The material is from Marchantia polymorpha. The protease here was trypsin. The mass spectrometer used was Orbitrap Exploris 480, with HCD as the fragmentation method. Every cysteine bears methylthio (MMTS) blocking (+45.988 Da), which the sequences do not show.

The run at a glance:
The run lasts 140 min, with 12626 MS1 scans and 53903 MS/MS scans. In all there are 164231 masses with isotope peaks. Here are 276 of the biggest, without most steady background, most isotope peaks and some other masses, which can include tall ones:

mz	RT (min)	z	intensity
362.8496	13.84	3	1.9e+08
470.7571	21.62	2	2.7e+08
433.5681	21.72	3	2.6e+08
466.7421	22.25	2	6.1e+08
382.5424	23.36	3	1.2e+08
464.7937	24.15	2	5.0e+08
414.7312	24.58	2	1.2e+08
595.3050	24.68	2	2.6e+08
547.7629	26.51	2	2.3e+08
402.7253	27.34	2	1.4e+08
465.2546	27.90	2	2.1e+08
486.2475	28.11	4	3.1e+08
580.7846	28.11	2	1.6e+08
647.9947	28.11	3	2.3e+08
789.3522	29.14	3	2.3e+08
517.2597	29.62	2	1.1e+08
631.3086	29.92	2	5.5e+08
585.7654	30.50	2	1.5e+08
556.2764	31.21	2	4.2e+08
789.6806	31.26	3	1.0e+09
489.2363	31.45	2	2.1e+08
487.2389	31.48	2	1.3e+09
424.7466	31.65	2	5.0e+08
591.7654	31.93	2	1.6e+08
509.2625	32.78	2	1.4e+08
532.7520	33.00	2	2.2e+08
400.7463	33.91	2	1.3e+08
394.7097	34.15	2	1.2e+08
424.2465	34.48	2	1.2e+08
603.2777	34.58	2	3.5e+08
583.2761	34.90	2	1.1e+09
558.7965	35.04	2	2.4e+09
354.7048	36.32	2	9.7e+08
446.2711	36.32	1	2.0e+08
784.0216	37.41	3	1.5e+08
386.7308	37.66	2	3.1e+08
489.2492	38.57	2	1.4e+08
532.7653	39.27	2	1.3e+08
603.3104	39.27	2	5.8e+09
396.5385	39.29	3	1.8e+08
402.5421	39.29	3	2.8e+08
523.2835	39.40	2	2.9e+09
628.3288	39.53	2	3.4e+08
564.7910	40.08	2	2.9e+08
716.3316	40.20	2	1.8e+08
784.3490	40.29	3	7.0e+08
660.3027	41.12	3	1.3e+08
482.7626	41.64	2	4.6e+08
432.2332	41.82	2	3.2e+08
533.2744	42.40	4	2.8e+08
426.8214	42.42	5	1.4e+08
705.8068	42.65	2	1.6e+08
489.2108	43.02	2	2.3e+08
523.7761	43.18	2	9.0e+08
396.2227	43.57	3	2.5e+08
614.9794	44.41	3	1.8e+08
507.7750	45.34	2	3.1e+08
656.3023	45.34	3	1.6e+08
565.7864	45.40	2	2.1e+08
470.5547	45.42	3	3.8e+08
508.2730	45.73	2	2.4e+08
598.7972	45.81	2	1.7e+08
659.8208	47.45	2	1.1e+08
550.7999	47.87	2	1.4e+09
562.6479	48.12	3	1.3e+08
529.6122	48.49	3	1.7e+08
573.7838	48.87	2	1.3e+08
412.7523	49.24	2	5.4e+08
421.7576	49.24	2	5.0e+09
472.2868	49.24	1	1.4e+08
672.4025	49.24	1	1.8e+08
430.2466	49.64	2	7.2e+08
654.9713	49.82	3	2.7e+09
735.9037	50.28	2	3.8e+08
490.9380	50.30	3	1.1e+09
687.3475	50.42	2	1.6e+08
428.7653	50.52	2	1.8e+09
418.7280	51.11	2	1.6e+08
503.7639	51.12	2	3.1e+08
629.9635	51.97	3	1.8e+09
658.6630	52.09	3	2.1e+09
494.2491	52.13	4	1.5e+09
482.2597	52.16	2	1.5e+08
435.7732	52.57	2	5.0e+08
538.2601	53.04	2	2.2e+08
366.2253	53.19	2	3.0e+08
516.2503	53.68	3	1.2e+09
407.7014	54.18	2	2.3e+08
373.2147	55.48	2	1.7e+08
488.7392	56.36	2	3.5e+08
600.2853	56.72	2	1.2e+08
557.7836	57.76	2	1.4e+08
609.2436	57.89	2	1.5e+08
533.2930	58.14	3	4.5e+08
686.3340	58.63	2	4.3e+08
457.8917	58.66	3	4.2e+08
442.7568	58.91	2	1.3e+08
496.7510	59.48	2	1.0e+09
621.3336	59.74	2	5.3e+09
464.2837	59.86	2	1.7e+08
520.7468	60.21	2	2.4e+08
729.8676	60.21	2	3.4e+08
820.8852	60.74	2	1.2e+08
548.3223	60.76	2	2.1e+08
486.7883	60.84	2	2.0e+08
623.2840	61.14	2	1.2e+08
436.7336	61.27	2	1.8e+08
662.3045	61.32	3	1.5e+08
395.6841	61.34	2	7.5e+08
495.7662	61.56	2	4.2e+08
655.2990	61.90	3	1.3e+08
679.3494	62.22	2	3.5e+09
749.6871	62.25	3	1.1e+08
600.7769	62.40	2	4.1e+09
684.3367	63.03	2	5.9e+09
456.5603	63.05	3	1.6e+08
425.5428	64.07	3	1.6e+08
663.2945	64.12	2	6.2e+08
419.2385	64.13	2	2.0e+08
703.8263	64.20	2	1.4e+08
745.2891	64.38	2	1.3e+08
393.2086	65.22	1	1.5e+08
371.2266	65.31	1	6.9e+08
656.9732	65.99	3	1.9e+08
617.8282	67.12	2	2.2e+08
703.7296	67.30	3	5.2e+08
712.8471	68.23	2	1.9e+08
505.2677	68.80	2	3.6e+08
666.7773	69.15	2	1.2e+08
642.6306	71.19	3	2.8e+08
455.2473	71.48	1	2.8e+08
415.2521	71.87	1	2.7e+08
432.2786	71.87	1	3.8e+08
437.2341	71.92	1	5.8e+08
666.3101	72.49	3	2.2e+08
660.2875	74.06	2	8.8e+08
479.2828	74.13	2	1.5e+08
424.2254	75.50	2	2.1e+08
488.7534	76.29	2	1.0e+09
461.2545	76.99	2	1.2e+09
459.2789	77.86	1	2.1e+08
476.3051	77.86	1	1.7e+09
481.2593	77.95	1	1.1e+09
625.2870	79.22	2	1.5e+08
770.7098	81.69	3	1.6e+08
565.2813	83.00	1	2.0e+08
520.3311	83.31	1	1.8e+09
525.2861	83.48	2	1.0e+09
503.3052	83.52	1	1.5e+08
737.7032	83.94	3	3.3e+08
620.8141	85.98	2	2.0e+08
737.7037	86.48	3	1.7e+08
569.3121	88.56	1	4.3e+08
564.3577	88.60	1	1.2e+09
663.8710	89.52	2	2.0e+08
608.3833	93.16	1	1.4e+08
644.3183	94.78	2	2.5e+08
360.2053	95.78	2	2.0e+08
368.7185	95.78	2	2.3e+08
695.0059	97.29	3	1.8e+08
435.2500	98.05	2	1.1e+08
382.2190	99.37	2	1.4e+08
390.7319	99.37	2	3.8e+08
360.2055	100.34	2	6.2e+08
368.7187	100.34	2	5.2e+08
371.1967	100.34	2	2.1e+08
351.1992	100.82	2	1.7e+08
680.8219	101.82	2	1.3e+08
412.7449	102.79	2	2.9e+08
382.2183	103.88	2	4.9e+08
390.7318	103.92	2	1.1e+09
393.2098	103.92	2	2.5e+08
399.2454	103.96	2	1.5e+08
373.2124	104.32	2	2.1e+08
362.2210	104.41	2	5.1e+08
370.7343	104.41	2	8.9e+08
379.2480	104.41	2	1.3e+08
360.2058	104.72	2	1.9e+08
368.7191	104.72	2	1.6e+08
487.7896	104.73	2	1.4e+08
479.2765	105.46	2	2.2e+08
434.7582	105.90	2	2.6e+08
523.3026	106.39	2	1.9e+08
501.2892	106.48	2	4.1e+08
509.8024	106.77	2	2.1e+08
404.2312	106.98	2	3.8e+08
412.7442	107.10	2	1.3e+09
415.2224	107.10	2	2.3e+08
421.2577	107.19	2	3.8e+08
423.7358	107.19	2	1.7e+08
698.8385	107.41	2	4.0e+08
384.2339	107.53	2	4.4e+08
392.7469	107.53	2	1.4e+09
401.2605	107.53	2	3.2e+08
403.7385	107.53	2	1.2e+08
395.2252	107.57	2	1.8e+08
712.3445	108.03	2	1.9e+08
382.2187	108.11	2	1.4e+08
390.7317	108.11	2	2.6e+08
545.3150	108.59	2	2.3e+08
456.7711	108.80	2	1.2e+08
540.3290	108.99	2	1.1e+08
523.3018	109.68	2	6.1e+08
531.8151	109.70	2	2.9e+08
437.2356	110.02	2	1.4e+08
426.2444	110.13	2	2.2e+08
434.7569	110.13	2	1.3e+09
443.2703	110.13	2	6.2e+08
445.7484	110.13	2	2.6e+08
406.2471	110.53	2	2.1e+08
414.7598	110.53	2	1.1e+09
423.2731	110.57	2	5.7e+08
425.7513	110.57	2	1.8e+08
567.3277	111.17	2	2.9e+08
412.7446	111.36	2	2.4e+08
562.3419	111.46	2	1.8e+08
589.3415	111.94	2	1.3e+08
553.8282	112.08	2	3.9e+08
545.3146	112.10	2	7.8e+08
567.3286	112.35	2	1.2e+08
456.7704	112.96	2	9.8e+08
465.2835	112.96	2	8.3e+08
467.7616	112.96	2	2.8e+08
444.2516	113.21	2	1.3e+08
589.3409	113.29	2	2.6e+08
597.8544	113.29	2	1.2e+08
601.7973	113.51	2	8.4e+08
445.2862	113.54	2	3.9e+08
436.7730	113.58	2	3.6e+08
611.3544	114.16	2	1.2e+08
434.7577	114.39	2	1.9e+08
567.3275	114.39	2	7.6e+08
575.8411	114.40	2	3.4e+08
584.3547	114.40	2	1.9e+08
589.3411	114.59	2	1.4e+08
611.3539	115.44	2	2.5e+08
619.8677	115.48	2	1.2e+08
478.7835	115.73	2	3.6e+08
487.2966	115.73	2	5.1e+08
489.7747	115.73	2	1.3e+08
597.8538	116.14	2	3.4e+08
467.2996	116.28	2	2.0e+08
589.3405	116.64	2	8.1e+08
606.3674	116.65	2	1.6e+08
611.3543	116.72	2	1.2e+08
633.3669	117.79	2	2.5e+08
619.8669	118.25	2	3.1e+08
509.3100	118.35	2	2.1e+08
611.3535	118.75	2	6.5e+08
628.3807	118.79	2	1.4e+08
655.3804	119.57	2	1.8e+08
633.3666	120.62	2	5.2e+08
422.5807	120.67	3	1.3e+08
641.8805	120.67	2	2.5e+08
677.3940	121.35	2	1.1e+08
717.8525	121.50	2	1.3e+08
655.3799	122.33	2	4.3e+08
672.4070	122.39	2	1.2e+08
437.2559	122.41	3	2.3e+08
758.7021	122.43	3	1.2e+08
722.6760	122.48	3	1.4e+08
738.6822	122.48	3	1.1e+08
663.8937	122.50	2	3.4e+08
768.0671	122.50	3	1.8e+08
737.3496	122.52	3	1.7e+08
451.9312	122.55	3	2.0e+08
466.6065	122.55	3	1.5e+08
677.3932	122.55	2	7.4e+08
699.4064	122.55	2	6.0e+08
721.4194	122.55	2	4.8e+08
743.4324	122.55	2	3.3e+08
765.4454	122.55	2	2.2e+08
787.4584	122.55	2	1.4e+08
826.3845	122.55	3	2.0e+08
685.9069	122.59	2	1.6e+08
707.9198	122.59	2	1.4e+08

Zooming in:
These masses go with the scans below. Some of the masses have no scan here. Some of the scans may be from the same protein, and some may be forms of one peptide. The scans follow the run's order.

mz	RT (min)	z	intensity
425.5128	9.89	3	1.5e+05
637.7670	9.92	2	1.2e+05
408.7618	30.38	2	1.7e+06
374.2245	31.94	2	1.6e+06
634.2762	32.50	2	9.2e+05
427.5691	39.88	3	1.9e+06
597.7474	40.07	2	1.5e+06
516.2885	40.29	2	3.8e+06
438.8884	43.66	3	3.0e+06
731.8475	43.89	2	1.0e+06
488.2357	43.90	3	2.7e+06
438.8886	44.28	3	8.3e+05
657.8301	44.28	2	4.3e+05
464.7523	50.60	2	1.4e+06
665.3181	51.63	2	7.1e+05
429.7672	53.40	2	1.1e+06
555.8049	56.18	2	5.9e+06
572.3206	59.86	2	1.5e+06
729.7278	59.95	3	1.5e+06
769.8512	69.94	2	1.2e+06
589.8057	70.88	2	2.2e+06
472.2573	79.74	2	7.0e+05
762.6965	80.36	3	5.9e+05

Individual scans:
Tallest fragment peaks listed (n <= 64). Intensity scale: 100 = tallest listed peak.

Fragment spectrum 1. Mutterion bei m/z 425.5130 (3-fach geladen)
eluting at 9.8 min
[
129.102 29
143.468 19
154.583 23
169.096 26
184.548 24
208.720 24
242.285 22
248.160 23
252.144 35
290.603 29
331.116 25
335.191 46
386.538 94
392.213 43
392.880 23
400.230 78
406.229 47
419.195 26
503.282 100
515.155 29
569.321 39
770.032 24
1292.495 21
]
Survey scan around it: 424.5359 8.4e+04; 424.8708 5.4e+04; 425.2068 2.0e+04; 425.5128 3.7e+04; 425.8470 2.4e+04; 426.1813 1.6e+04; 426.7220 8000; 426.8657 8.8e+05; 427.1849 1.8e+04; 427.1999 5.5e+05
Annotation:
- y1-H2O, 129.102
- y2, 248.160
- y5++, 252.144
- y3, 335.191
- y4, 406.229
- y5, 503.282
- b4, 515.155
Proposed sequence: M[+15.9949]DHDEQPASTK, firm
Protein: 26S proteasome non-ATPase regulatory subunit 2 homolog (AXG93_1513s1070, A0A176WAY2)

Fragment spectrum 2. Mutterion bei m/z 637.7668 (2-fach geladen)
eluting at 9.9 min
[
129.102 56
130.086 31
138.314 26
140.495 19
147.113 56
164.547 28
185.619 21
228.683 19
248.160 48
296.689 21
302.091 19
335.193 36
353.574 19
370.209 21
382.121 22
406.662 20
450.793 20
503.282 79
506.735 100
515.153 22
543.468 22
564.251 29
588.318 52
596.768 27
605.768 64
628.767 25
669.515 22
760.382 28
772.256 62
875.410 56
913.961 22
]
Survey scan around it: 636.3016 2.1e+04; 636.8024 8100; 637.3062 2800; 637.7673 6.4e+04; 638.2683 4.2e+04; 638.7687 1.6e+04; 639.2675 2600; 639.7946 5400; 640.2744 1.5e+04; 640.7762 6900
Same neutral mass as scan 1, at another charge and at about the same time. The peaks in common include scan 1's b4, y2, y3 and y5.
Annotation:
- y1-H2O, 129.102
- y1-NH3, 130.086
- y1, 147.113
- y2, 248.160
- y3, 335.193
- b3-H2O, 382.121
- y5, 503.282
- y9++, 506.735
- b4, 515.153
- y10++, 564.251
- precursor-CH4SO++, 605.768
- precursor-H2O++, 628.767
- y7, 760.382
- b6, 772.256
- y8, 875.410
Proposed sequence: M[+15.9949]DHDEQPASTK, firm
Protein: 26S proteasome non-ATPase regulatory subunit 2 homolog (AXG93_1513s1070, A0A176WAY2)

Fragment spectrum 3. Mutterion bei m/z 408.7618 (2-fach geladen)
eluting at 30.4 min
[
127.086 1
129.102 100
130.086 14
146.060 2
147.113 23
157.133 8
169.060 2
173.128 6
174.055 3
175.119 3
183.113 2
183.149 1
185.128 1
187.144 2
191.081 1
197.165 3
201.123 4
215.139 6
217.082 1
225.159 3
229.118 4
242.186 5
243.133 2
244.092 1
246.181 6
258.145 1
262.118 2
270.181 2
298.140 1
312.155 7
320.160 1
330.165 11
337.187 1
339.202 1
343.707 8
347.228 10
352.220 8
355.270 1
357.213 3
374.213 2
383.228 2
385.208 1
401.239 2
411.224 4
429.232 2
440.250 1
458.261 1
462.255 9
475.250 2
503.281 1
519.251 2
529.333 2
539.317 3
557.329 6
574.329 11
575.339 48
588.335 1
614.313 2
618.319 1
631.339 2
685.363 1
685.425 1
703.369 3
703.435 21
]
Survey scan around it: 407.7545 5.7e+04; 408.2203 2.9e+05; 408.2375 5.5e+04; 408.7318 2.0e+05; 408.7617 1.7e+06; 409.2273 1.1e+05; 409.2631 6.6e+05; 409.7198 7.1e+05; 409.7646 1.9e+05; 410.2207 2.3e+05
Annotation:
- y1-H2O, 129.102
- y1-NH3, 130.086
- y1, 147.113
- TV-CO internal, 173.128
- TV-H2O internal, 183.113
- TV internal, 201.123
- DT internal, 217.082
- b2-NH3, 225.159
- LD internal, 229.118
- b2, 242.186
- y2, 246.181
- LDT-H2O internal, 312.155
- LDT internal, 330.165
- y6-NH3++, 343.707
- y3, 347.228
- y6++, 352.220
- b3, 355.270
- KLD internal, 357.213
- LDTV internal, 429.232
- KLDT internal, 458.261
- y4, 462.255
- y5-H2O, 557.329
- y5, 575.339
- y6-H2O, 685.425
- y6, 703.435
Proposed sequence: LKLDTVK, firm
Protein: Protein kinase domain-containing protein (AXG93_3857s1110, A0A176W4D7)

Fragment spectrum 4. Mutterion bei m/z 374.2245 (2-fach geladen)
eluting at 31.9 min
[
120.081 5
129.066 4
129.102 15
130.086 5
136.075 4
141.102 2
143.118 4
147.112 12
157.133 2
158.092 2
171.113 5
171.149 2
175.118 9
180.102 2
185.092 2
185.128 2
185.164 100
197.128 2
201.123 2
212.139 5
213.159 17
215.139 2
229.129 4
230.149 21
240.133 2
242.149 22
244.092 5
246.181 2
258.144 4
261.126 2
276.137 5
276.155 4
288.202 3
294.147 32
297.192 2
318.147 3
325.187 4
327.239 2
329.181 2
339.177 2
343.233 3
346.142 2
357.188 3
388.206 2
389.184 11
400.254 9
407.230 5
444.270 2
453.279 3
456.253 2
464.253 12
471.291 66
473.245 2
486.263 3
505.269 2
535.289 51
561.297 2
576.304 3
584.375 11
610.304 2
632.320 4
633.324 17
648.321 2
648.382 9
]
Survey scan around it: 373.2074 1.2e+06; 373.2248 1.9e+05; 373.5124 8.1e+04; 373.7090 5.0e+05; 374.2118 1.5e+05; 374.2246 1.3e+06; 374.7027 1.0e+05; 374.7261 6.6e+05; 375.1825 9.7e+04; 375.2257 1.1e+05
Annotation:
- AG internal, 129.066
- y1-H2O, 129.102
- y1-NH3, 130.086
- GI-CO internal, 143.118
- y1, 147.112
- IA-CO internal, 157.133
- GI internal, 171.113
- IA internal, 185.128
- a2, 185.164
- b2, 213.159
- y2-CH4SO, 230.149
- IAG internal, 242.149
- IM[+15.9949] internal, 261.126
- y2-H2O, 276.137
- y2, 294.147
- GIM[+15.9949] internal, 318.147
- y3-CH4SO, 343.233
- AGIM[+15.9949] internal, 389.184
- y4-CH4SO, 400.254
- y3, 407.230
- y4, 464.253
- y5-CH4SO, 471.291
- y5, 535.289
- y6-CH4SO, 584.375
Proposed sequence: VIAGIM[+15.9949]K, good; VLAGIM[+15.9949]K, speculative
I/L variants: identical fragment masses.
Protein: Malonyl-CoA:ACP transacylase (MAT) domain-containing protein (Mp_7g13930, A0AAF6BZC8)

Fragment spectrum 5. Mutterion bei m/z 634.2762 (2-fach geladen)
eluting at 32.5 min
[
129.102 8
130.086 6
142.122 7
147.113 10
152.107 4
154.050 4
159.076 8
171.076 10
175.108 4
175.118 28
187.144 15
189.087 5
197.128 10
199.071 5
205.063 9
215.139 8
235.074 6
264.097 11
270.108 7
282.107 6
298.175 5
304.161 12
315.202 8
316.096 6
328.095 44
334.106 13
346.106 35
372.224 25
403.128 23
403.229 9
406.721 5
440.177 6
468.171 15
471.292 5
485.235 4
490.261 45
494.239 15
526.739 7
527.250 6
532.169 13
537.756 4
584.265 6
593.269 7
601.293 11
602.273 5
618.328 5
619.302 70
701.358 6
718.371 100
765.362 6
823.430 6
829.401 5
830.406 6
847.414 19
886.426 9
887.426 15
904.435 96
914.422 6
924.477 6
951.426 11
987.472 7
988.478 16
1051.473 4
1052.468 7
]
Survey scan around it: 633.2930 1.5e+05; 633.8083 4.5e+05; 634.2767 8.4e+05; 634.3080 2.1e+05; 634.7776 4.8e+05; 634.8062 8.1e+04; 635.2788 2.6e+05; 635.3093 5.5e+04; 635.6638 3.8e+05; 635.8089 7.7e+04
Annotation:
- y1, 175.118
- a2, 189.087
- b2-H2O, 199.071
- M[+15.9949]G internal, 205.063
- SM[+15.9949] internal, 235.074
- y2, 304.161
- M[+15.9949]GE-H2O internal, 316.096
- M[+15.9949]GE internal, 334.106
- b3-H2O, 346.106
- b4-H2O, 403.128
- y3, 403.229
- y4, 490.261
- b5-H2O, 532.169
- y5-H2O, 601.293
- y5-NH3, 602.273
- y5, 619.302
- y6, 718.371
- y7-H2O, 829.401
- y7, 847.414
- y8-H2O, 886.426
- y8, 904.435
- y9-CH4SO, 987.472
- y9, 1051.473
Proposed sequence: ESM[+15.9949]GEVESVER, firm
Protein: Serine/threonine-protein phosphatase (MARPO_YB0007, A0A2R6VWR4)

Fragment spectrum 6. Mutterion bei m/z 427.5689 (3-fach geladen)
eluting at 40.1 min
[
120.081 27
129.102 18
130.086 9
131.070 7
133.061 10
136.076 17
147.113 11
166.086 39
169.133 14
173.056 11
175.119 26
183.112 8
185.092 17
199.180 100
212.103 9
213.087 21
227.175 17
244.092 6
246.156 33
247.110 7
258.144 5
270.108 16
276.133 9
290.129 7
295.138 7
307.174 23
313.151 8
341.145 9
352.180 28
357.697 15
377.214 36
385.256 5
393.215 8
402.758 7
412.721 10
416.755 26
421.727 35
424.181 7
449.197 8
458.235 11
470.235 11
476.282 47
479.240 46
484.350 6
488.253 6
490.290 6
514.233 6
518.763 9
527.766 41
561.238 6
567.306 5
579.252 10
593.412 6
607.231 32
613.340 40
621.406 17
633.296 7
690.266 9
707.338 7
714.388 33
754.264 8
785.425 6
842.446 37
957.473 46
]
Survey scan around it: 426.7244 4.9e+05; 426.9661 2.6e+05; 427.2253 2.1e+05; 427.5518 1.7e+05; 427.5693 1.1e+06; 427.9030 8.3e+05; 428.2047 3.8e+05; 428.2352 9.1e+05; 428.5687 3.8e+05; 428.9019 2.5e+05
Annotation:
- DG internal, 173.056
- y1, 175.119
- PD-CO internal, 185.092
- a2, 199.180
- PD internal, 213.087
- b2, 227.175
- DGA internal, 244.092
- PDG internal, 270.108
- y5++, 307.174
- PDGA internal, 341.145
- y10+++, 352.180
- y6++, 357.697
- y3, 377.214
- y7++, 393.215
- y8-H2O++, 412.721
- y8++, 421.727
- y9-H2O++, 470.235
- y4, 476.282
- y9++, 479.240
- y10-H2O++, 518.763
- y10++, 527.766
- PDGATH internal, 579.252
- y5, 613.340
- y6, 714.388
- y7, 785.425
- y8, 842.446
- y9, 957.473
Proposed sequence: LIPDGATHVTTR, firm
Protein: Protein kinase domain-containing protein (AXG93_3857s1110, A0A176W4D7)

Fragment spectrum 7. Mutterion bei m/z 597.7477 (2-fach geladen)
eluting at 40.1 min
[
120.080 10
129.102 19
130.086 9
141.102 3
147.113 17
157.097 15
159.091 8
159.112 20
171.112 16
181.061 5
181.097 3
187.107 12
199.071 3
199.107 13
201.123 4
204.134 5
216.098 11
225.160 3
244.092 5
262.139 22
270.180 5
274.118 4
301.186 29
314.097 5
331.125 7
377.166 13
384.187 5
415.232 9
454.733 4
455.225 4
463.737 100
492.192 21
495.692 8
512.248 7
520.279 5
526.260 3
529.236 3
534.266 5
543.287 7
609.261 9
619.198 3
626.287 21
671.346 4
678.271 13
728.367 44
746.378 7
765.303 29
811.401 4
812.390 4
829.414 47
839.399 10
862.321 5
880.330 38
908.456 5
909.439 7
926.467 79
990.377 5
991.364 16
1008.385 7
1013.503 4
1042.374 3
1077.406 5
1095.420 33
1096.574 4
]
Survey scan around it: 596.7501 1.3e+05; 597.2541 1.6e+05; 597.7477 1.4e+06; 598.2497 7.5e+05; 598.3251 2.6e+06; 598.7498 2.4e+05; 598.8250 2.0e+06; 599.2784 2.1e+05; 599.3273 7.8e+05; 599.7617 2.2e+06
Annotation:
- y1-H2O, 129.102
- y1-NH3, 130.086
- y1, 147.113
- imm. W, 159.091
- a2, 159.112
- b2, 187.107
- y2, 262.139
- y5-NH3++, 331.125
- y3, 377.166
- y4, 492.192
- y8-H2O++, 495.692
- y5, 678.271
- y6, 765.303
- y7-H2O, 862.321
- y7, 880.330
- y8-H2O, 990.377
- y8-NH3, 991.364
- y8, 1008.385
- y9-H2O, 1077.406
- y9, 1095.420
Proposed sequence: VSQDSWDDDK, firm
Protein: Molybdate-anion transporter (AXG93_4519s1030, A0A176WLR1)
Probable second peptide in the scan: VGLPTGQQNPGK [z=2] - b2 157.097, y2 204.134, b3 270.180, y3 301.186, y4 415.232, y5 543.287, y6 671.346, y7 728.367, y8 829.414, y9 926.467, y11 1096.574

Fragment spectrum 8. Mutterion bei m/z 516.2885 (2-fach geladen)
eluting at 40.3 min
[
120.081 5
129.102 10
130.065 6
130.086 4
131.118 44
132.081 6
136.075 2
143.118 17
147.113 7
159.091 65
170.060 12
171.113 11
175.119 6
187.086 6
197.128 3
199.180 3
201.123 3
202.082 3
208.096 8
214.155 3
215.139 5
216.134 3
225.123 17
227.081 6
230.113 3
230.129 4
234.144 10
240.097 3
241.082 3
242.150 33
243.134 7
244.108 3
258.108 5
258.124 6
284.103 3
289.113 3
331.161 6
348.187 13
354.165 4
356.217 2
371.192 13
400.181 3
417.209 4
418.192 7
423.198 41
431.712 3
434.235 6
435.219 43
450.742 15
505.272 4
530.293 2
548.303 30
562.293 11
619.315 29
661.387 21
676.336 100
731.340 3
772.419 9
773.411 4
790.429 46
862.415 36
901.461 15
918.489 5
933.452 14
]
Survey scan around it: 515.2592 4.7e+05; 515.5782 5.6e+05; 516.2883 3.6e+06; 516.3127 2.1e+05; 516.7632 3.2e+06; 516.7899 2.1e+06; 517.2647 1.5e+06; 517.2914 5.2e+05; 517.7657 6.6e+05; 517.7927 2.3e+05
Annotation:
- y1-H2O, 129.102
- y1-NH3, 130.086
- y1, 147.113
- a2, 214.155
- y2-H2O, 216.134
- b2-NH3, 225.123
- y2, 234.144
- b2, 242.150
- SNS internal, 289.113
- y3-NH3, 331.161
- y3, 348.187
- b3-NH3, 354.165
- EII internal, 356.217
- b3, 371.192
- y4-H2O, 417.209
- y4-NH3, 418.192
- y4, 435.219
- y8-H2O++, 450.742
- y5-H2O, 530.293
- y5, 548.303
- y6, 661.387
- y7-H2O, 772.419
- y7, 790.429
- y8-NH3, 901.461
- y8, 918.489
Proposed sequence: LQEIISNSK, firm
Protein: 26S proteasome non-ATPase regulatory subunit 2 homolog (AXG93_1513s1070, A0A176WAY2)

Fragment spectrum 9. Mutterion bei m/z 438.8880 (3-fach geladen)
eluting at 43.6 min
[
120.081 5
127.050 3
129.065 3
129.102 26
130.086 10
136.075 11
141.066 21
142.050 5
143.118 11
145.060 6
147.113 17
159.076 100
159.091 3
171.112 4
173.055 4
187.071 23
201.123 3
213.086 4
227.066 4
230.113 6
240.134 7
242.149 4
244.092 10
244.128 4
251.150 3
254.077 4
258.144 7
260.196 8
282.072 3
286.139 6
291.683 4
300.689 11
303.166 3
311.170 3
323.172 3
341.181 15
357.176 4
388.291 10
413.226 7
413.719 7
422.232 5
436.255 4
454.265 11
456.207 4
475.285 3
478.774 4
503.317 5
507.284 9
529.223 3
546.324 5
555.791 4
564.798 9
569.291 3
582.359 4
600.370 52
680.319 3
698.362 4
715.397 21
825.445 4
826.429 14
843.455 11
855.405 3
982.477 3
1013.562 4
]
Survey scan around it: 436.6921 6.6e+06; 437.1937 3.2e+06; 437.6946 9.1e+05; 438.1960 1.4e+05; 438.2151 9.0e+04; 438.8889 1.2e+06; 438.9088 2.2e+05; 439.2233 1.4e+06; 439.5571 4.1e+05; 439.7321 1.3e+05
Annotation:
- y1-H2O, 129.102
- y1-NH3, 130.086
- GL-CO internal, 143.118
- N[+0.9840]G-CO internal, 145.060
- y1, 147.113
- a2, 159.076
- GL internal, 171.112
- N[+0.9840]G internal, 173.055
- b2, 187.071
- DP internal, 213.086
- LQ internal, 242.149
- QD internal, 244.092
- DK internal, 244.128
- y2, 260.196
- N[+0.9840]GL internal, 286.139
- y5-H2O++, 291.683
- y5++, 300.689
- PDK internal, 341.181
- LQD internal, 357.176
- y3, 388.291
- y7-H2O++, 413.226
- y7-NH3++, 413.719
- y7++, 422.232
- PDKL internal, 454.265
- DPDK internal, 456.207
- y8++, 478.774
- y4, 503.317
- y9++, 507.284
- y10-H2O++, 555.791
- y10++, 564.798
- y5-H2O, 582.359
- y5, 600.370
- y6, 715.397
- y7-H2O, 825.445
- y7-NH3, 826.429
- y7, 843.455
- y9, 1013.562
Proposed sequence: DAN[+0.9840]GLQDPDKLK, firm
Protein: Protein kinase domain-containing protein (AXG93_3857s1110, A0A176W4D7)

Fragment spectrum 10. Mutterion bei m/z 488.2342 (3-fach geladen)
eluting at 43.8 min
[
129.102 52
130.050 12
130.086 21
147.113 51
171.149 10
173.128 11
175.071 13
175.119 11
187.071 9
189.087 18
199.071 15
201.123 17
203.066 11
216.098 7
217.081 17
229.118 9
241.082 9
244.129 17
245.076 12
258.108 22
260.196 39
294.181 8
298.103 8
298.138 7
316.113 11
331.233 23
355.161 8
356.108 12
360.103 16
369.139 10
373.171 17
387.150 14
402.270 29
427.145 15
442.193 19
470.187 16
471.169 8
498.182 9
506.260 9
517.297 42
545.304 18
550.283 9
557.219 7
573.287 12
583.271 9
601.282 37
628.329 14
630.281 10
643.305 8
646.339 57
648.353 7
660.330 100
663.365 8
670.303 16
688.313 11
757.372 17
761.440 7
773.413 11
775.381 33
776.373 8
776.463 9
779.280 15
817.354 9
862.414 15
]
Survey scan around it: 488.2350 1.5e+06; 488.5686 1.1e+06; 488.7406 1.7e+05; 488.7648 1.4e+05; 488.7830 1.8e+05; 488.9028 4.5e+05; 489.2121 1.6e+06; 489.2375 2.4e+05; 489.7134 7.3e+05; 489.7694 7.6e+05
Annotation:
- y1-H2O, 129.102
- y1-NH3, 130.086
- y1, 147.113
- LS-CO internal, 173.128
- DA internal, 187.071
- SE-CO internal, 189.087
- SE-H2O internal, 199.071
- LS internal, 201.123
- SE internal, 217.081
- DL internal, 229.118
- b2, 244.129
- DE internal, 245.076
- DAA internal, 258.108
- y2, 260.196
- EDA-H2O internal, 298.103
- EDA internal, 316.113
- y3, 331.233
- b3-H2O, 355.161
- DED internal, 360.103
- b3, 373.171
- EDAA internal, 387.150
- y4, 402.270
- b4-H2O, 470.187
- b4-NH3, 471.169
- y5, 517.297
- a5, 573.287
- b5-H2O, 583.271
- b5, 601.282
- y6-H2O, 628.329
- y6, 646.339
- b6-H2O, 670.303
- b6, 688.313
- y7-H2O, 757.372
- y7, 775.381
- b7, 817.354
- y8, 862.414
Proposed sequence: KDEDLSEEDAALK, firm
Protein: 26S proteasome non-ATPase regulatory subunit 2 homolog (AXG93_1513s1070, A0A176WAY2)

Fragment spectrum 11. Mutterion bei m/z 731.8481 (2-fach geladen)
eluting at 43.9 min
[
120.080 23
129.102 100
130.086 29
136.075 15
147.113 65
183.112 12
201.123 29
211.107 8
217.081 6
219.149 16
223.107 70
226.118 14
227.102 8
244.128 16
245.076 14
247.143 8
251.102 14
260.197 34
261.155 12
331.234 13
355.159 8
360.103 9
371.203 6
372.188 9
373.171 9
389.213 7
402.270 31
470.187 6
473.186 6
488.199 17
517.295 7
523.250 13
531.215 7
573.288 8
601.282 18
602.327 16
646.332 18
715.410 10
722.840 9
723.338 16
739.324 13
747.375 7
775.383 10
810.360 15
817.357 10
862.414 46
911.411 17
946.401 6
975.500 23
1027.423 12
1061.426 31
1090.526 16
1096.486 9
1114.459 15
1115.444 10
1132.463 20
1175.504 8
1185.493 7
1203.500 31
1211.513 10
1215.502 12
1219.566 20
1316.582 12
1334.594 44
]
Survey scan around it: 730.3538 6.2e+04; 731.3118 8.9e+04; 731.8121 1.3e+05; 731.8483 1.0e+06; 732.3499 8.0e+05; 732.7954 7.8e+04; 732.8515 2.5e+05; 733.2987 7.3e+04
The same neutral mass as scan 10, at another charge and at about the same time. The peaks in common include that scan's b7, y1, y2, y3, y4, y5, y7 and y8.
Annotation:
- y1-H2O, 129.102
- y1-NH3, 130.086
- y1, 147.113
- LS-H2O internal, 183.112
- LS internal, 201.123
- SE internal, 217.081
- b2-H2O, 226.118
- b2-NH3, 227.102
- b2, 244.128
- DE internal, 245.076
- y2, 260.197
- y3, 331.234
- b3-H2O, 355.159
- DED internal, 360.103
- b3, 373.171
- y4, 402.270
- b4-H2O, 470.187
- DEDL internal, 473.186
- b4, 488.199
- y5, 517.295
- b9++, 531.215
- a5, 573.288
- b5, 601.282
- precursor-H2O++, 722.840
- precursor-NH3++, 723.338
- y7, 775.383
- b7, 817.357
- y8, 862.414
- b8, 946.401
- y9, 975.500
- b9, 1061.426
- y10, 1090.526
- b10-H2O, 1114.459
- b10-NH3, 1115.444
- b10, 1132.463
- a11, 1175.504
- b11-H2O, 1185.493
- b11, 1203.500
- y11, 1219.566
- b12, 1316.582
- y12, 1334.594
Proposed sequence: KDEDLSEEDAALK, firm
Protein: 26S proteasome non-ATPase regulatory subunit 2 homolog (AXG93_1513s1070, A0A176WAY2)

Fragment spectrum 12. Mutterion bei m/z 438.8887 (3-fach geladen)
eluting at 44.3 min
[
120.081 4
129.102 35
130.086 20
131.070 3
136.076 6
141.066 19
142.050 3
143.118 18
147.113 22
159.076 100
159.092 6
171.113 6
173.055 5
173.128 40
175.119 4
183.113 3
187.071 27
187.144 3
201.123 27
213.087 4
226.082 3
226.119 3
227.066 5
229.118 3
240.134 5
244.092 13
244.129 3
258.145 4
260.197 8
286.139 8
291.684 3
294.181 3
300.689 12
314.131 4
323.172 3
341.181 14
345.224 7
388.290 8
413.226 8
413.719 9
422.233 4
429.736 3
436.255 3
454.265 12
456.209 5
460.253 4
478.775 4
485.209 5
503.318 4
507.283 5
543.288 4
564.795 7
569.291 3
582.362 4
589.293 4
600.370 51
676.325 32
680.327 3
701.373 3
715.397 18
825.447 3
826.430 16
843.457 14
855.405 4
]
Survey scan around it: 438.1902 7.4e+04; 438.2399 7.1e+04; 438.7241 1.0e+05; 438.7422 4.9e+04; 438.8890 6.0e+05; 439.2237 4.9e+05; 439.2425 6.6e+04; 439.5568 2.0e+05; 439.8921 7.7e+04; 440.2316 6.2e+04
Same precursor as scan 9. Shared peaks include scan 9's y5, y5++, y6, y7, y7++, y8++, y9++ and y10++.
Annotation:
- y1-H2O, 129.102
- y1-NH3, 130.086
- GL-CO internal, 143.118
- y1, 147.113
- a2, 159.076
- GL internal, 171.113
- N[+0.9840]G internal, 173.055
- b2, 187.071
- DP internal, 213.087
- QD internal, 244.092
- DK internal, 244.129
- y2, 260.197
- N[+0.9840]GL internal, 286.139
- y5-H2O++, 291.684
- y5++, 300.689
- PDK internal, 341.181
- y3, 388.290
- y7-H2O++, 413.226
- y7-NH3++, 413.719
- y7++, 422.233
- PDKL internal, 454.265
- DPDK internal, 456.209
- y8++, 478.775
- y4, 503.318
- y9++, 507.283
- y10++, 564.795
- y5-H2O, 582.362
- y5, 600.370
- y6, 715.397
- y7-H2O, 825.447
- y7-NH3, 826.430
- y7, 843.457
Proposed sequence: DAN[+0.9840]GLQDPDKLK, firm
Protein: Protein kinase domain-containing protein (AXG93_3857s1110, A0A176W4D7)

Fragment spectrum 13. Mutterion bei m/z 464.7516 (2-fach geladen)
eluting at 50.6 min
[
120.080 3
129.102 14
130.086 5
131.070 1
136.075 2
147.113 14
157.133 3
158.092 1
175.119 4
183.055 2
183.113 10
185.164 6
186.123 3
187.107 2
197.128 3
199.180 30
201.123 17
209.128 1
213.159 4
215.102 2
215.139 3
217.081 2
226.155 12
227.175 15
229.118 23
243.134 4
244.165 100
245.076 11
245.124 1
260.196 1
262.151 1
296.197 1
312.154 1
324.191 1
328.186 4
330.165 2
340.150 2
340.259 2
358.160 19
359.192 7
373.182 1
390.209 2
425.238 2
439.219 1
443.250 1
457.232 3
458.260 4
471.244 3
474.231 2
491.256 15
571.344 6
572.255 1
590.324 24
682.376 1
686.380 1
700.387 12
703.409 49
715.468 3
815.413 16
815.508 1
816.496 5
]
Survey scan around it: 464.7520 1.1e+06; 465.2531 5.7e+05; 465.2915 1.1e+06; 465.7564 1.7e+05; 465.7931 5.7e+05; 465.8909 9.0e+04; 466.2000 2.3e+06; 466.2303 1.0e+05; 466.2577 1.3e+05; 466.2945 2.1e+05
Annotation:
- y1-H2O, 129.102
- y1-NH3, 130.086
- y1, 147.113
- LV-CO internal, 185.164
- VD-CO internal, 187.107
- a2, 201.123
- LV internal, 213.159
- VD internal, 215.102
- EL-CO internal, 215.139
- DE-CO internal, 217.081
- y2-H2O, 226.155
- b2, 229.118
- EL internal, 243.134
- y2, 244.165
- DE internal, 245.076
- VDP internal, 312.154
- LVD internal, 328.186
- a3, 330.165
- b3-H2O, 340.150
- b3, 358.160
- y3, 359.192
- LVDP internal, 425.238
- a4, 443.250
- DELV internal, 457.232
- y4, 458.260
- b4, 471.244
- y5, 571.344
- y6-H2O, 682.376
- y6, 700.387
- y7, 815.413
Proposed sequence: LDELVDPK, firm
Protein: Protein kinase domain-containing protein (AXG93_3857s1110, A0A176W4D7)

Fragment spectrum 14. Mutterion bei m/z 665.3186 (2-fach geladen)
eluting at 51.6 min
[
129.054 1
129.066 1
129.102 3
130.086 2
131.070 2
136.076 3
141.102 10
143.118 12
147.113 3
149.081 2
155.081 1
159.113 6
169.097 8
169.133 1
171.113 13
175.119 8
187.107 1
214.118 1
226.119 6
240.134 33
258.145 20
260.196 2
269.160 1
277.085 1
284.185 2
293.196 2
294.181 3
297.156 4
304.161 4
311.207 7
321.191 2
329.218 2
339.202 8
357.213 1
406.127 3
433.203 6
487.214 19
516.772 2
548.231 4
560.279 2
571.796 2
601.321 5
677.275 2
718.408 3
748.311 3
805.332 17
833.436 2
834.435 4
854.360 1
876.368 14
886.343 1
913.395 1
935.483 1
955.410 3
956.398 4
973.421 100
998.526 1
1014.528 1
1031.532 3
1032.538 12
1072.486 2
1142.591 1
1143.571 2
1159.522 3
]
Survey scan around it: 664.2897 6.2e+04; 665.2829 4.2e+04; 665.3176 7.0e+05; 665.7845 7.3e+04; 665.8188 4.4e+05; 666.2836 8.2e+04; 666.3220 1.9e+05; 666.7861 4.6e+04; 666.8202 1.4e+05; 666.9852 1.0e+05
Annotation:
- AG internal, 129.066
- PA-CO internal, 141.102
- a2, 143.118
- SV-CO internal, 159.113
- PA internal, 169.097
- b2, 171.113
- y1, 175.119
- SV internal, 187.107
- PAG internal, 226.119
- b3-H2O, 240.134
- b3, 258.145
- PAGA internal, 297.156
- y2, 304.161
- a4, 329.218
- b4-H2O, 339.202
- b4, 357.213
- y3, 433.203
- y9++, 487.214
- y4, 548.231
- y5, 677.275
- y6, 748.311
- y7, 805.332
- y8, 876.368
- y9-H2O, 955.410
- y9-NH3, 956.398
- y9, 973.421
- y10, 1072.486
- y11, 1159.522
Proposed sequence: GLSVPAGAEDEER, firm
Protein: Uncharacterized protein (AXG93_3546s1020, A0A176WR86)

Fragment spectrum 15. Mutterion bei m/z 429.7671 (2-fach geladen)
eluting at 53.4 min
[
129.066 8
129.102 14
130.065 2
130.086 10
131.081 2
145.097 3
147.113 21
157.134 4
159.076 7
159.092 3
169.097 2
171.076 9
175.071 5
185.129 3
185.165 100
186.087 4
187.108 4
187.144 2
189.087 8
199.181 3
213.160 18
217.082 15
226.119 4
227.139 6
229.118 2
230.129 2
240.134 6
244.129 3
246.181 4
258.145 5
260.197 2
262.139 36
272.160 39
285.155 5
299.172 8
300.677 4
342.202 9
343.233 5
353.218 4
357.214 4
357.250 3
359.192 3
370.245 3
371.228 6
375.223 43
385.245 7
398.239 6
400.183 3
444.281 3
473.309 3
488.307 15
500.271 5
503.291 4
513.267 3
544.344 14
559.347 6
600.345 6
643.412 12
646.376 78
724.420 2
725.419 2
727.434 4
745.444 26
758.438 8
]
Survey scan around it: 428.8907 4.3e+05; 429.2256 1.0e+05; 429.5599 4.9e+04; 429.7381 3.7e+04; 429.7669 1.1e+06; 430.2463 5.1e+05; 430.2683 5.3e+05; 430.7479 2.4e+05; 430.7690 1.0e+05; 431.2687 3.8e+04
Annotation:
- y1-H2O, 129.102
- y1-NH3, 130.086
- SA-CO internal, 131.081
- y1, 147.113
- AI-CO internal, 157.134
- SA internal, 159.076
- VS-H2O internal, 169.097
- AI internal, 185.129
- a2, 185.165
- VS internal, 187.108
- b2, 213.160
- LD internal, 229.118
- VSA-H2O internal, 240.134
- y2-H2O, 244.129
- VSA internal, 258.145
- y2, 262.139
- SAI internal, 272.160
- ILD internal, 342.202
- a4, 343.233
- b4-H2O, 353.218
- y3-H2O, 357.214
- b4, 371.228
- y3, 375.223
- SAIL internal, 385.245
- y4, 488.307
- y5, 559.347
- y6, 646.376
- y7-H2O, 727.434
- y7, 745.444
Proposed sequence: IVSAILDK, firm
Protein: Serine/threonine-protein phosphatase (MARPO_YB0007, A0A2R6VWR4)

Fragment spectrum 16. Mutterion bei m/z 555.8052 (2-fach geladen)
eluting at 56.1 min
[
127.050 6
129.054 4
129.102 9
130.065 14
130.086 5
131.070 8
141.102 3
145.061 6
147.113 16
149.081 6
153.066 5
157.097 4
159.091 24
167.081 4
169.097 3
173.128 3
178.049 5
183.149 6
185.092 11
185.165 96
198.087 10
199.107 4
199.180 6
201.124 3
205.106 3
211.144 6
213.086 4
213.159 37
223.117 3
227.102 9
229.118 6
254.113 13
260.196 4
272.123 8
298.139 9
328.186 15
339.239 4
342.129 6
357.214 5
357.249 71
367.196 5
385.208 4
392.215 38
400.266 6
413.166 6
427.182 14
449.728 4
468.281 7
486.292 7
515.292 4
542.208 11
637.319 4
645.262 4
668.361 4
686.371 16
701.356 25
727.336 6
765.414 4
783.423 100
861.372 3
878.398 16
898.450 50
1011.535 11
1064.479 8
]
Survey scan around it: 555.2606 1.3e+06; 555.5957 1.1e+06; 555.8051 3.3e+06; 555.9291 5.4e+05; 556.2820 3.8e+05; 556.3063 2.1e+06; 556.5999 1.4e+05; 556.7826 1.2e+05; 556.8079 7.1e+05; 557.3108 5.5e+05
Annotation:
- y1-H2O, 129.102
- y1-NH3, 130.086
- y1, 147.113
- PL-CO internal, 183.149
- DP-CO internal, 185.092
- a2, 185.165
- PE-CO internal, 199.107
- LD-CO internal, 201.124
- PL internal, 211.144
- DP internal, 213.086
- b2, 213.159
- PE internal, 227.102
- LD internal, 229.118
- y2, 260.196
- PEA internal, 298.139
- b3, 328.186
- y3-H2O, 339.239
- DPE internal, 342.129
- y3, 357.249
- y7++, 392.215
- DPEA internal, 413.166
- PEAE internal, 427.182
- y8++, 449.728
- y4-H2O, 468.281
- y4, 486.292
- PEAEPL internal, 637.319
- y6-H2O, 668.361
- y6, 686.371
- y7-H2O, 765.414
- y7, 783.423
- y8, 898.450
- y9, 1011.535
Proposed sequence: VLDPEAEPLK, firm
Protein: Molybdate-anion transporter (AXG93_4519s1030, A0A176WLR1)

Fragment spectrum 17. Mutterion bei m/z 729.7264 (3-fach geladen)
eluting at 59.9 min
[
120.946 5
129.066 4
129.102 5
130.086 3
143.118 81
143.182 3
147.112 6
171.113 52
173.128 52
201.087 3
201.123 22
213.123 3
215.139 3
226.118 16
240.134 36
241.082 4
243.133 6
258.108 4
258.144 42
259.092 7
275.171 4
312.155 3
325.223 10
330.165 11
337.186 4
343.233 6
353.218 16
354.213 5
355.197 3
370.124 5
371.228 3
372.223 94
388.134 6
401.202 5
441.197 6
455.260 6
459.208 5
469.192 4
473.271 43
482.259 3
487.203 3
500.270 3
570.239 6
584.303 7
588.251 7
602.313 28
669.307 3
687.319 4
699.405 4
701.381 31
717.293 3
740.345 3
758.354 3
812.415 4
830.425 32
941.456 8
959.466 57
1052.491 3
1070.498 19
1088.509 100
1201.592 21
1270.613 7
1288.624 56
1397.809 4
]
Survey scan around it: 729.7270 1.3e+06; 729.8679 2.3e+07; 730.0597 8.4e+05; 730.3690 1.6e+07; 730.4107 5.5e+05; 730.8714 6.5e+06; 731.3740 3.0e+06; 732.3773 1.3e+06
Annotation:
- y1-H2O, 129.102
- y1-NH3, 130.086
- y1, 147.112
- b2-H2O, 240.134
- b2, 258.144
- a3, 343.233
- b3-H2O, 353.218
- y3-H2O, 355.197
- b3, 371.228
- b4-H2O, 482.259
- b4, 500.270
- y6, 701.381
Proposed sequence: EKLELDLTLSSVSAAKEEPK, tentative

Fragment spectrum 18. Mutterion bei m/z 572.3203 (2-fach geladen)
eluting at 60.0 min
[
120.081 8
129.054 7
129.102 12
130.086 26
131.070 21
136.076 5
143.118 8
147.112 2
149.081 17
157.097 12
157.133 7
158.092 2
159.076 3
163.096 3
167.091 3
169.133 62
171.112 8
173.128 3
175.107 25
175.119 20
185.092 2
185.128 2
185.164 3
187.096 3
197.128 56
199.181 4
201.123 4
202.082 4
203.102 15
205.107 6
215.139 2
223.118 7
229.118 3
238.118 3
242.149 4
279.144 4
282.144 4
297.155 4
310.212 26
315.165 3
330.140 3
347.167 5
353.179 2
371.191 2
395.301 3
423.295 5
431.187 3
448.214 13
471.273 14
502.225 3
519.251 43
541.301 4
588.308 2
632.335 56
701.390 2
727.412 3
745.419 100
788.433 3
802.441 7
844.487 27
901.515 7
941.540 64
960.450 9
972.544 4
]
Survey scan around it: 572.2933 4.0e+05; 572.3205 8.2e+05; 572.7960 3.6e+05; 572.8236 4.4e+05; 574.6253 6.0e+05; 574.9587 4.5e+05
Annotation:
- LA-CO internal, 157.133
- y1-NH3, 158.092
- TG internal, 159.076
- PV-CO internal, 169.133
- a2, 175.107
- y1, 175.119
- b2-H2O, 185.092
- LA internal, 185.128
- PV internal, 197.128
- b2, 203.102
- b3-H2O, 282.144
- PVL internal, 310.212
- y3-NH3, 330.140
- y3, 347.167
- PVLL internal, 423.295
- y4-NH3, 431.187
- y4, 448.214
- y9++, 471.273
- y5-NH3, 502.225
- y5, 519.251
- y6, 632.335
- y7-H2O, 727.412
- y7, 745.419
- y8, 844.487
- y9, 941.540
Proposed sequence: TTPVLLATGDR, firm
Protein: 26S proteasome non-ATPase regulatory subunit 2 homolog (AXG93_1513s1070, A0A176WAY2)

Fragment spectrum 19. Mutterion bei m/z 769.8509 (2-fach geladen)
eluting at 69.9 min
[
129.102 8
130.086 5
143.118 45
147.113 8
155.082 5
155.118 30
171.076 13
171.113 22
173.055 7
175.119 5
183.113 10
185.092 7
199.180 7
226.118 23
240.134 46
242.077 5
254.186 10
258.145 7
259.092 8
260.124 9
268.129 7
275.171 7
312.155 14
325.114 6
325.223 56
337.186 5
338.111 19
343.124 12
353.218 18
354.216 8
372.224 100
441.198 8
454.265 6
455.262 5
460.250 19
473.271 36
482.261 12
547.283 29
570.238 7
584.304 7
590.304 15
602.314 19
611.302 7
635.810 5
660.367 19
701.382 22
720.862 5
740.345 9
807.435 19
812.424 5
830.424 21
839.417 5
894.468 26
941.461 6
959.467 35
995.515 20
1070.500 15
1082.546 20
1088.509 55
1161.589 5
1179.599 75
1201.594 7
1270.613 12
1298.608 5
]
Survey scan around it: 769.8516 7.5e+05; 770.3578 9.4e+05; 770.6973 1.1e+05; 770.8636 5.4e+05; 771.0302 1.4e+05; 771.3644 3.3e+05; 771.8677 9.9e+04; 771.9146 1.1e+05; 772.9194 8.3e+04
Annotation: none made
Proposed sequence: not identified

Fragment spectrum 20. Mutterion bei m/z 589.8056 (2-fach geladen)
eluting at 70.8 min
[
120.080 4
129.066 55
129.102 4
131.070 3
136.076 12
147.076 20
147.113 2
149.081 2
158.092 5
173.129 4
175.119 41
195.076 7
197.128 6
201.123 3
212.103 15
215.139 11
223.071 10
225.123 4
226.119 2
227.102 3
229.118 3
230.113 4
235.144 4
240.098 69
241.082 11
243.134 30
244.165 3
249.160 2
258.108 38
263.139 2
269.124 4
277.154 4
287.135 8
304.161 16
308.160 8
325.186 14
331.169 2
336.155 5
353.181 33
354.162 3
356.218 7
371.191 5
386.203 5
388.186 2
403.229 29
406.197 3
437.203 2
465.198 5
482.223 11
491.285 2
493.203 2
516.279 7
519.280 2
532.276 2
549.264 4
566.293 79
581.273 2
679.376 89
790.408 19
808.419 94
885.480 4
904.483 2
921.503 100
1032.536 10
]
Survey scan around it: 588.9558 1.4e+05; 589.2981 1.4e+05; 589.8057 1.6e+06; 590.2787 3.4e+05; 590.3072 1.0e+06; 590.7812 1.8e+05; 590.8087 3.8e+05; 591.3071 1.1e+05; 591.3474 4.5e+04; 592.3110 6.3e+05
Annotation:
- imm. Y, 136.076
- y1-NH3, 158.092
- y1, 175.119
- VE-CO internal, 201.123
- LE-CO internal, 215.139
- LE-H2O internal, 225.123
- VE internal, 229.118
- a2, 230.113
- YV-CO internal, 235.144
- b2-H2O, 240.098
- b2-NH3, 241.082
- LE internal, 243.134
- LY-CO internal, 249.160
- b2, 258.108
- YV internal, 263.139
- LY internal, 277.154
- y2-NH3, 287.135
- y2, 304.161
- b3-H2O, 353.181
- b3-NH3, 354.162
- LEL internal, 356.218
- b3, 371.191
- y3-NH3, 386.203
- ELY-H2O internal, 388.186
- y3, 403.229
- ELY internal, 406.197
- b4-H2O, 482.223
- y8-H2O++, 516.279
- LELY internal, 519.280
- y4-NH3, 549.264
- y4, 566.293
- y5, 679.376
- y6-H2O, 790.408
- y6, 808.419
- y7-NH3, 904.483
- y7, 921.503
- y8-NH3, 1032.536
Proposed sequence: EQLELYVER, firm
Protein: 26S proteasome non-ATPase regulatory subunit 2 homolog (AXG93_1513s1070, A0A176WAY2)

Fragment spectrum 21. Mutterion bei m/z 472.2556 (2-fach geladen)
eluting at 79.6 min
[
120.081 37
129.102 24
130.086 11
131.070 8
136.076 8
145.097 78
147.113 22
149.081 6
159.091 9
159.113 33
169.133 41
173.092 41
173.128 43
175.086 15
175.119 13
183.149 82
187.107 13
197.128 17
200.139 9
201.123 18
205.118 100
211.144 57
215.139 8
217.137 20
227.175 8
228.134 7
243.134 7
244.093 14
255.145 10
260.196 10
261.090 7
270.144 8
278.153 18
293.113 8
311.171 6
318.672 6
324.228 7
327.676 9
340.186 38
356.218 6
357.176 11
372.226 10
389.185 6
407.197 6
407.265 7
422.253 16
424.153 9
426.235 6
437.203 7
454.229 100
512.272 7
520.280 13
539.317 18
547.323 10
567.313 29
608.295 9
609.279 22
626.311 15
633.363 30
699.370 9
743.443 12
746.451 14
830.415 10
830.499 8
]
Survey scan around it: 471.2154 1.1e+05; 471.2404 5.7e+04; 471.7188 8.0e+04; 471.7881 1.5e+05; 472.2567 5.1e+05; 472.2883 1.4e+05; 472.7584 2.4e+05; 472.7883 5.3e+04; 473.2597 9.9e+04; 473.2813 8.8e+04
Annotation:
- a2, 145.097
- b2, 173.092
- y2-H2O, 187.107
- y2, 205.118
- b3, 270.144
- PIE internal, 340.186
- IEN internal, 357.176
- PIEN internal, 454.229
- b5, 512.272
- PIENI internal, 567.313
- b6, 626.311
Proposed sequence: TAPIENISV, fair
Protein: Malonyl-CoA:ACP transacylase (MAT) domain-containing protein (Mp_7g13930, A0AAF6BZC8), if the peptide is right

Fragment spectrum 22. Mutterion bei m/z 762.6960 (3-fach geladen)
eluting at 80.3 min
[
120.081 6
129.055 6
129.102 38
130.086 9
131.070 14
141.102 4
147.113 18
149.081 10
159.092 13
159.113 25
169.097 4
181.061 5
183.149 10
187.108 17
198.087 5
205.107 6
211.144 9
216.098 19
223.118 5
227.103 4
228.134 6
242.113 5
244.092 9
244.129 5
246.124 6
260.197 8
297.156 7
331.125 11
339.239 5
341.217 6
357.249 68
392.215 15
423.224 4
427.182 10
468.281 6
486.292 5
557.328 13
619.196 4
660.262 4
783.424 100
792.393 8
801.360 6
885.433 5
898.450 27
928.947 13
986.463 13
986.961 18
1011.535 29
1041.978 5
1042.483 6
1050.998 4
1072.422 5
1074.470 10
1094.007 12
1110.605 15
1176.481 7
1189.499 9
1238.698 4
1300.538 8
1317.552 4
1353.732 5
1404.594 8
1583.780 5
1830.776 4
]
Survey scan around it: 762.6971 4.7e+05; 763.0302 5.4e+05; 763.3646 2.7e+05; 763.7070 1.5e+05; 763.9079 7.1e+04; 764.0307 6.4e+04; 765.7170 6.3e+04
Relative to scan 7, this peptide measures about 1091.59 Da heavier. The peaks in common include scan 7's b2 and y1. Shifted by that mass: that scan's y2 to 1353.732 (y12 here), y4 to 1583.780 (y14 here).
Annotation:
- y1-H2O, 129.102
- y1-NH3, 130.086
- y1, 147.113
- imm. W, 159.092
- a2, 159.113
- b2-H2O, 169.097
- PL-CO internal, 183.149
- b2, 187.108
- SQ-H2O internal, 198.087
- PL internal, 211.144
- SQ internal, 216.098
- PE internal, 227.103
- QD internal, 244.092
- DK internal, 244.129
- y2, 260.197
- b3-H2O, 297.156
- SQD internal, 331.125
- y3-H2O, 339.239
- y3, 357.249
- y7++, 392.215
- PEAE internal, 427.182
- y4-H2O, 468.281
- y4, 486.292
- y5, 557.328
- y7, 783.424
- y14++, 792.393
- y15++, 885.433
- y8, 898.450
- y16++, 928.947
- y17++, 986.463
- y17++ 13C, 986.961
- y9, 1011.535
- y18-NH3++, 1041.978
- y18-NH3++ 13C, 1042.483
- y19++, 1094.007
- y10, 1110.605
- b10, 1176.481
- y11, 1238.698
- y12, 1353.732
- y14, 1583.780
Proposed sequence: VSQDSWDDDKVLDPEAEPLK, firm
Protein: Molybdate-anion transporter (AXG93_4519s1030, A0A176WLR1)

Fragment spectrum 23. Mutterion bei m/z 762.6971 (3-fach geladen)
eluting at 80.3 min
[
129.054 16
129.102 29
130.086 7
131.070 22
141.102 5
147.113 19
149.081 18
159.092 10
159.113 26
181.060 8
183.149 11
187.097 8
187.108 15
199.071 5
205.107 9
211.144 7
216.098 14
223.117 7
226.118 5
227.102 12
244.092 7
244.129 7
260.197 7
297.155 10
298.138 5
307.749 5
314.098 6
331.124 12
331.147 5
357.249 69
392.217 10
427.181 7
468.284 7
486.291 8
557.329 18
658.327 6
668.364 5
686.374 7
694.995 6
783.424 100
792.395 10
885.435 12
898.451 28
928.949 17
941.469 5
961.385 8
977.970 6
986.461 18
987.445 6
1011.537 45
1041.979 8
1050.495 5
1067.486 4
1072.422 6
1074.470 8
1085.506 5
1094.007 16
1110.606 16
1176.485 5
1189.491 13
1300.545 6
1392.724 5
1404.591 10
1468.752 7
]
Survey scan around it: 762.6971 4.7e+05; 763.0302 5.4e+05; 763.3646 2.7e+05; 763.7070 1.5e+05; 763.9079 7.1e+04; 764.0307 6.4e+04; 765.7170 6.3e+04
The same precursor as scan 22 and at about the same time. The peaks in common include that scan's y8, y9, y10, y14++, y15++, y16++, y17++ and y19++.
Annotation:
- y1-H2O, 129.102
- y1-NH3, 130.086
- y1, 147.113
- imm. W, 159.092
- a2, 159.113
- PL-CO internal, 183.149
- b2, 187.108
- PL internal, 211.144
- SQ internal, 216.098
- PE internal, 227.102
- QD internal, 244.092
- DK internal, 244.129
- y2, 260.197
- b3-H2O, 297.155
- b3-NH3, 298.138
- SQD internal, 331.124
- y3, 357.249
- y7++, 392.217
- PEAE internal, 427.181
- y4-H2O, 468.284
- y4, 486.291
- y5, 557.329
- y6-H2O, 668.364
- y6, 686.374
- y7, 783.424
- y14++, 792.395
- y15++, 885.435
- y8, 898.451
- y16++, 928.949
- y17++, 986.461
- y9, 1011.537
- y18-NH3++, 1041.979
- y18++, 1050.495
- y19++, 1094.007
- y10, 1110.606
- b10, 1176.485
- y13, 1468.752
Proposed sequence: VSQDSWDDDKVLDPEAEPLK, firm
Protein: Molybdate-anion transporter (AXG93_4519s1030, A0A176WLR1)

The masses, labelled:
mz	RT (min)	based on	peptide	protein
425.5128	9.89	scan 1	M[+15.9949]DHDEQPASTK	26S proteasome non-ATPase regulatory subunit 2 homolog (A0A176WAY2)
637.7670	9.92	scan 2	M[+15.9949]DHDEQPASTK	26S proteasome non-ATPase regulatory subunit 2 homolog (A0A176WAY2)
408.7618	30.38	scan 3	LKLDTVK	Protein kinase domain-containing protein (A0A176W4D7)
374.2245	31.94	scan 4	VIAGIM[+15.9949]K	Malonyl-CoA:ACP transacylase (MAT) domain-containing protein (A0AAF6BZC8)
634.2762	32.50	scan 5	ESM[+15.9949]GEVESVER	Serine/threonine-protein phosphatase (A0A2R6VWR4)
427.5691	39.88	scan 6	LIPDGATHVTTR	Protein kinase domain-containing protein (A0A176W4D7)
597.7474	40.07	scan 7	VSQDSWDDDK	Molybdate-anion transporter (A0A176WLR1)
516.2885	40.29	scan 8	LQEIISNSK	26S proteasome non-ATPase regulatory subunit 2 homolog (A0A176WAY2)
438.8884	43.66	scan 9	DAN[+0.9840]GLQDPDKLK	Protein kinase domain-containing protein (A0A176W4D7)
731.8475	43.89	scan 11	KDEDLSEEDAALK	26S proteasome non-ATPase regulatory subunit 2 homolog (A0A176WAY2)
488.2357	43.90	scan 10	KDEDLSEEDAALK	26S proteasome non-ATPase regulatory subunit 2 homolog (A0A176WAY2)
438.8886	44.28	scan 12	DAN[+0.9840]GLQDPDKLK	Protein kinase domain-containing protein (A0A176W4D7)
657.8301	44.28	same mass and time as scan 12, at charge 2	DAN[+0.9840]GLQDPDKLK	Protein kinase domain-containing protein (A0A176W4D7)
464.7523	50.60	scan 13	LDELVDPK	Protein kinase domain-containing protein (A0A176W4D7)
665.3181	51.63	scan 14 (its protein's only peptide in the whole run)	GLSVPAGAEDEER	Uncharacterized protein (A0A176WR86) (rests on one peptide)
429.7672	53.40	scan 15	IVSAILDK	Serine/threonine-protein phosphatase (A0A2R6VWR4)
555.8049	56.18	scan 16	VLDPEAEPLK	Molybdate-anion transporter (A0A176WLR1)
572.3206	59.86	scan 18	TTPVLLATGDR	26S proteasome non-ATPase regulatory subunit 2 homolog (A0A176WAY2)
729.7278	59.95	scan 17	EKLELDLTLSSVSAAKEEPK (only a guess)	-
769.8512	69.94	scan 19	unknown	-
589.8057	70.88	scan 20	EQLELYVER	26S proteasome non-ATPase regulatory subunit 2 homolog (A0A176WAY2)
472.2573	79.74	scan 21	TAPIENISV (uncertain)	Malonyl-CoA:ACP transacylase (MAT) domain-containing protein (A0AAF6BZC8), if the peptide is right
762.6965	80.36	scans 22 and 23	VSQDSWDDDKVLDPEAEPLK	Molybdate-anion transporter (A0A176WLR1)

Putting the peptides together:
- Scans 1, 2, 8, 10, 11, 18 and 20: 5 peptides of 26S proteasome non-ATPase regulatory subunit 2 homolog (AXG93_1513s1070, A0A176WAY2). These scans cover residues 15-25, 42-63, 323-331 and 965-975 of its 1009 residues.
- Scans 3, 6, 9, 12 and 13: 4 peptides of Protein kinase domain-containing protein (AXG93_3857s1110, A0A176W4D7). These scans cover residues 213-224, 289-296 and 347-363 of its 413 residues.
- Scans 5 and 15: 2 peptides of Serine/threonine-protein phosphatase (MARPO_YB0007, A0A2R6VWR4). These scans cover residues 42-49 and 527-537 of its 992 residues.
- Scans 7, 16, 22 and 23: 3 peptides of Molybdate-anion transporter (AXG93_4519s1030, A0A176WLR1). These scans cover residues 443-462 of its 466 residues.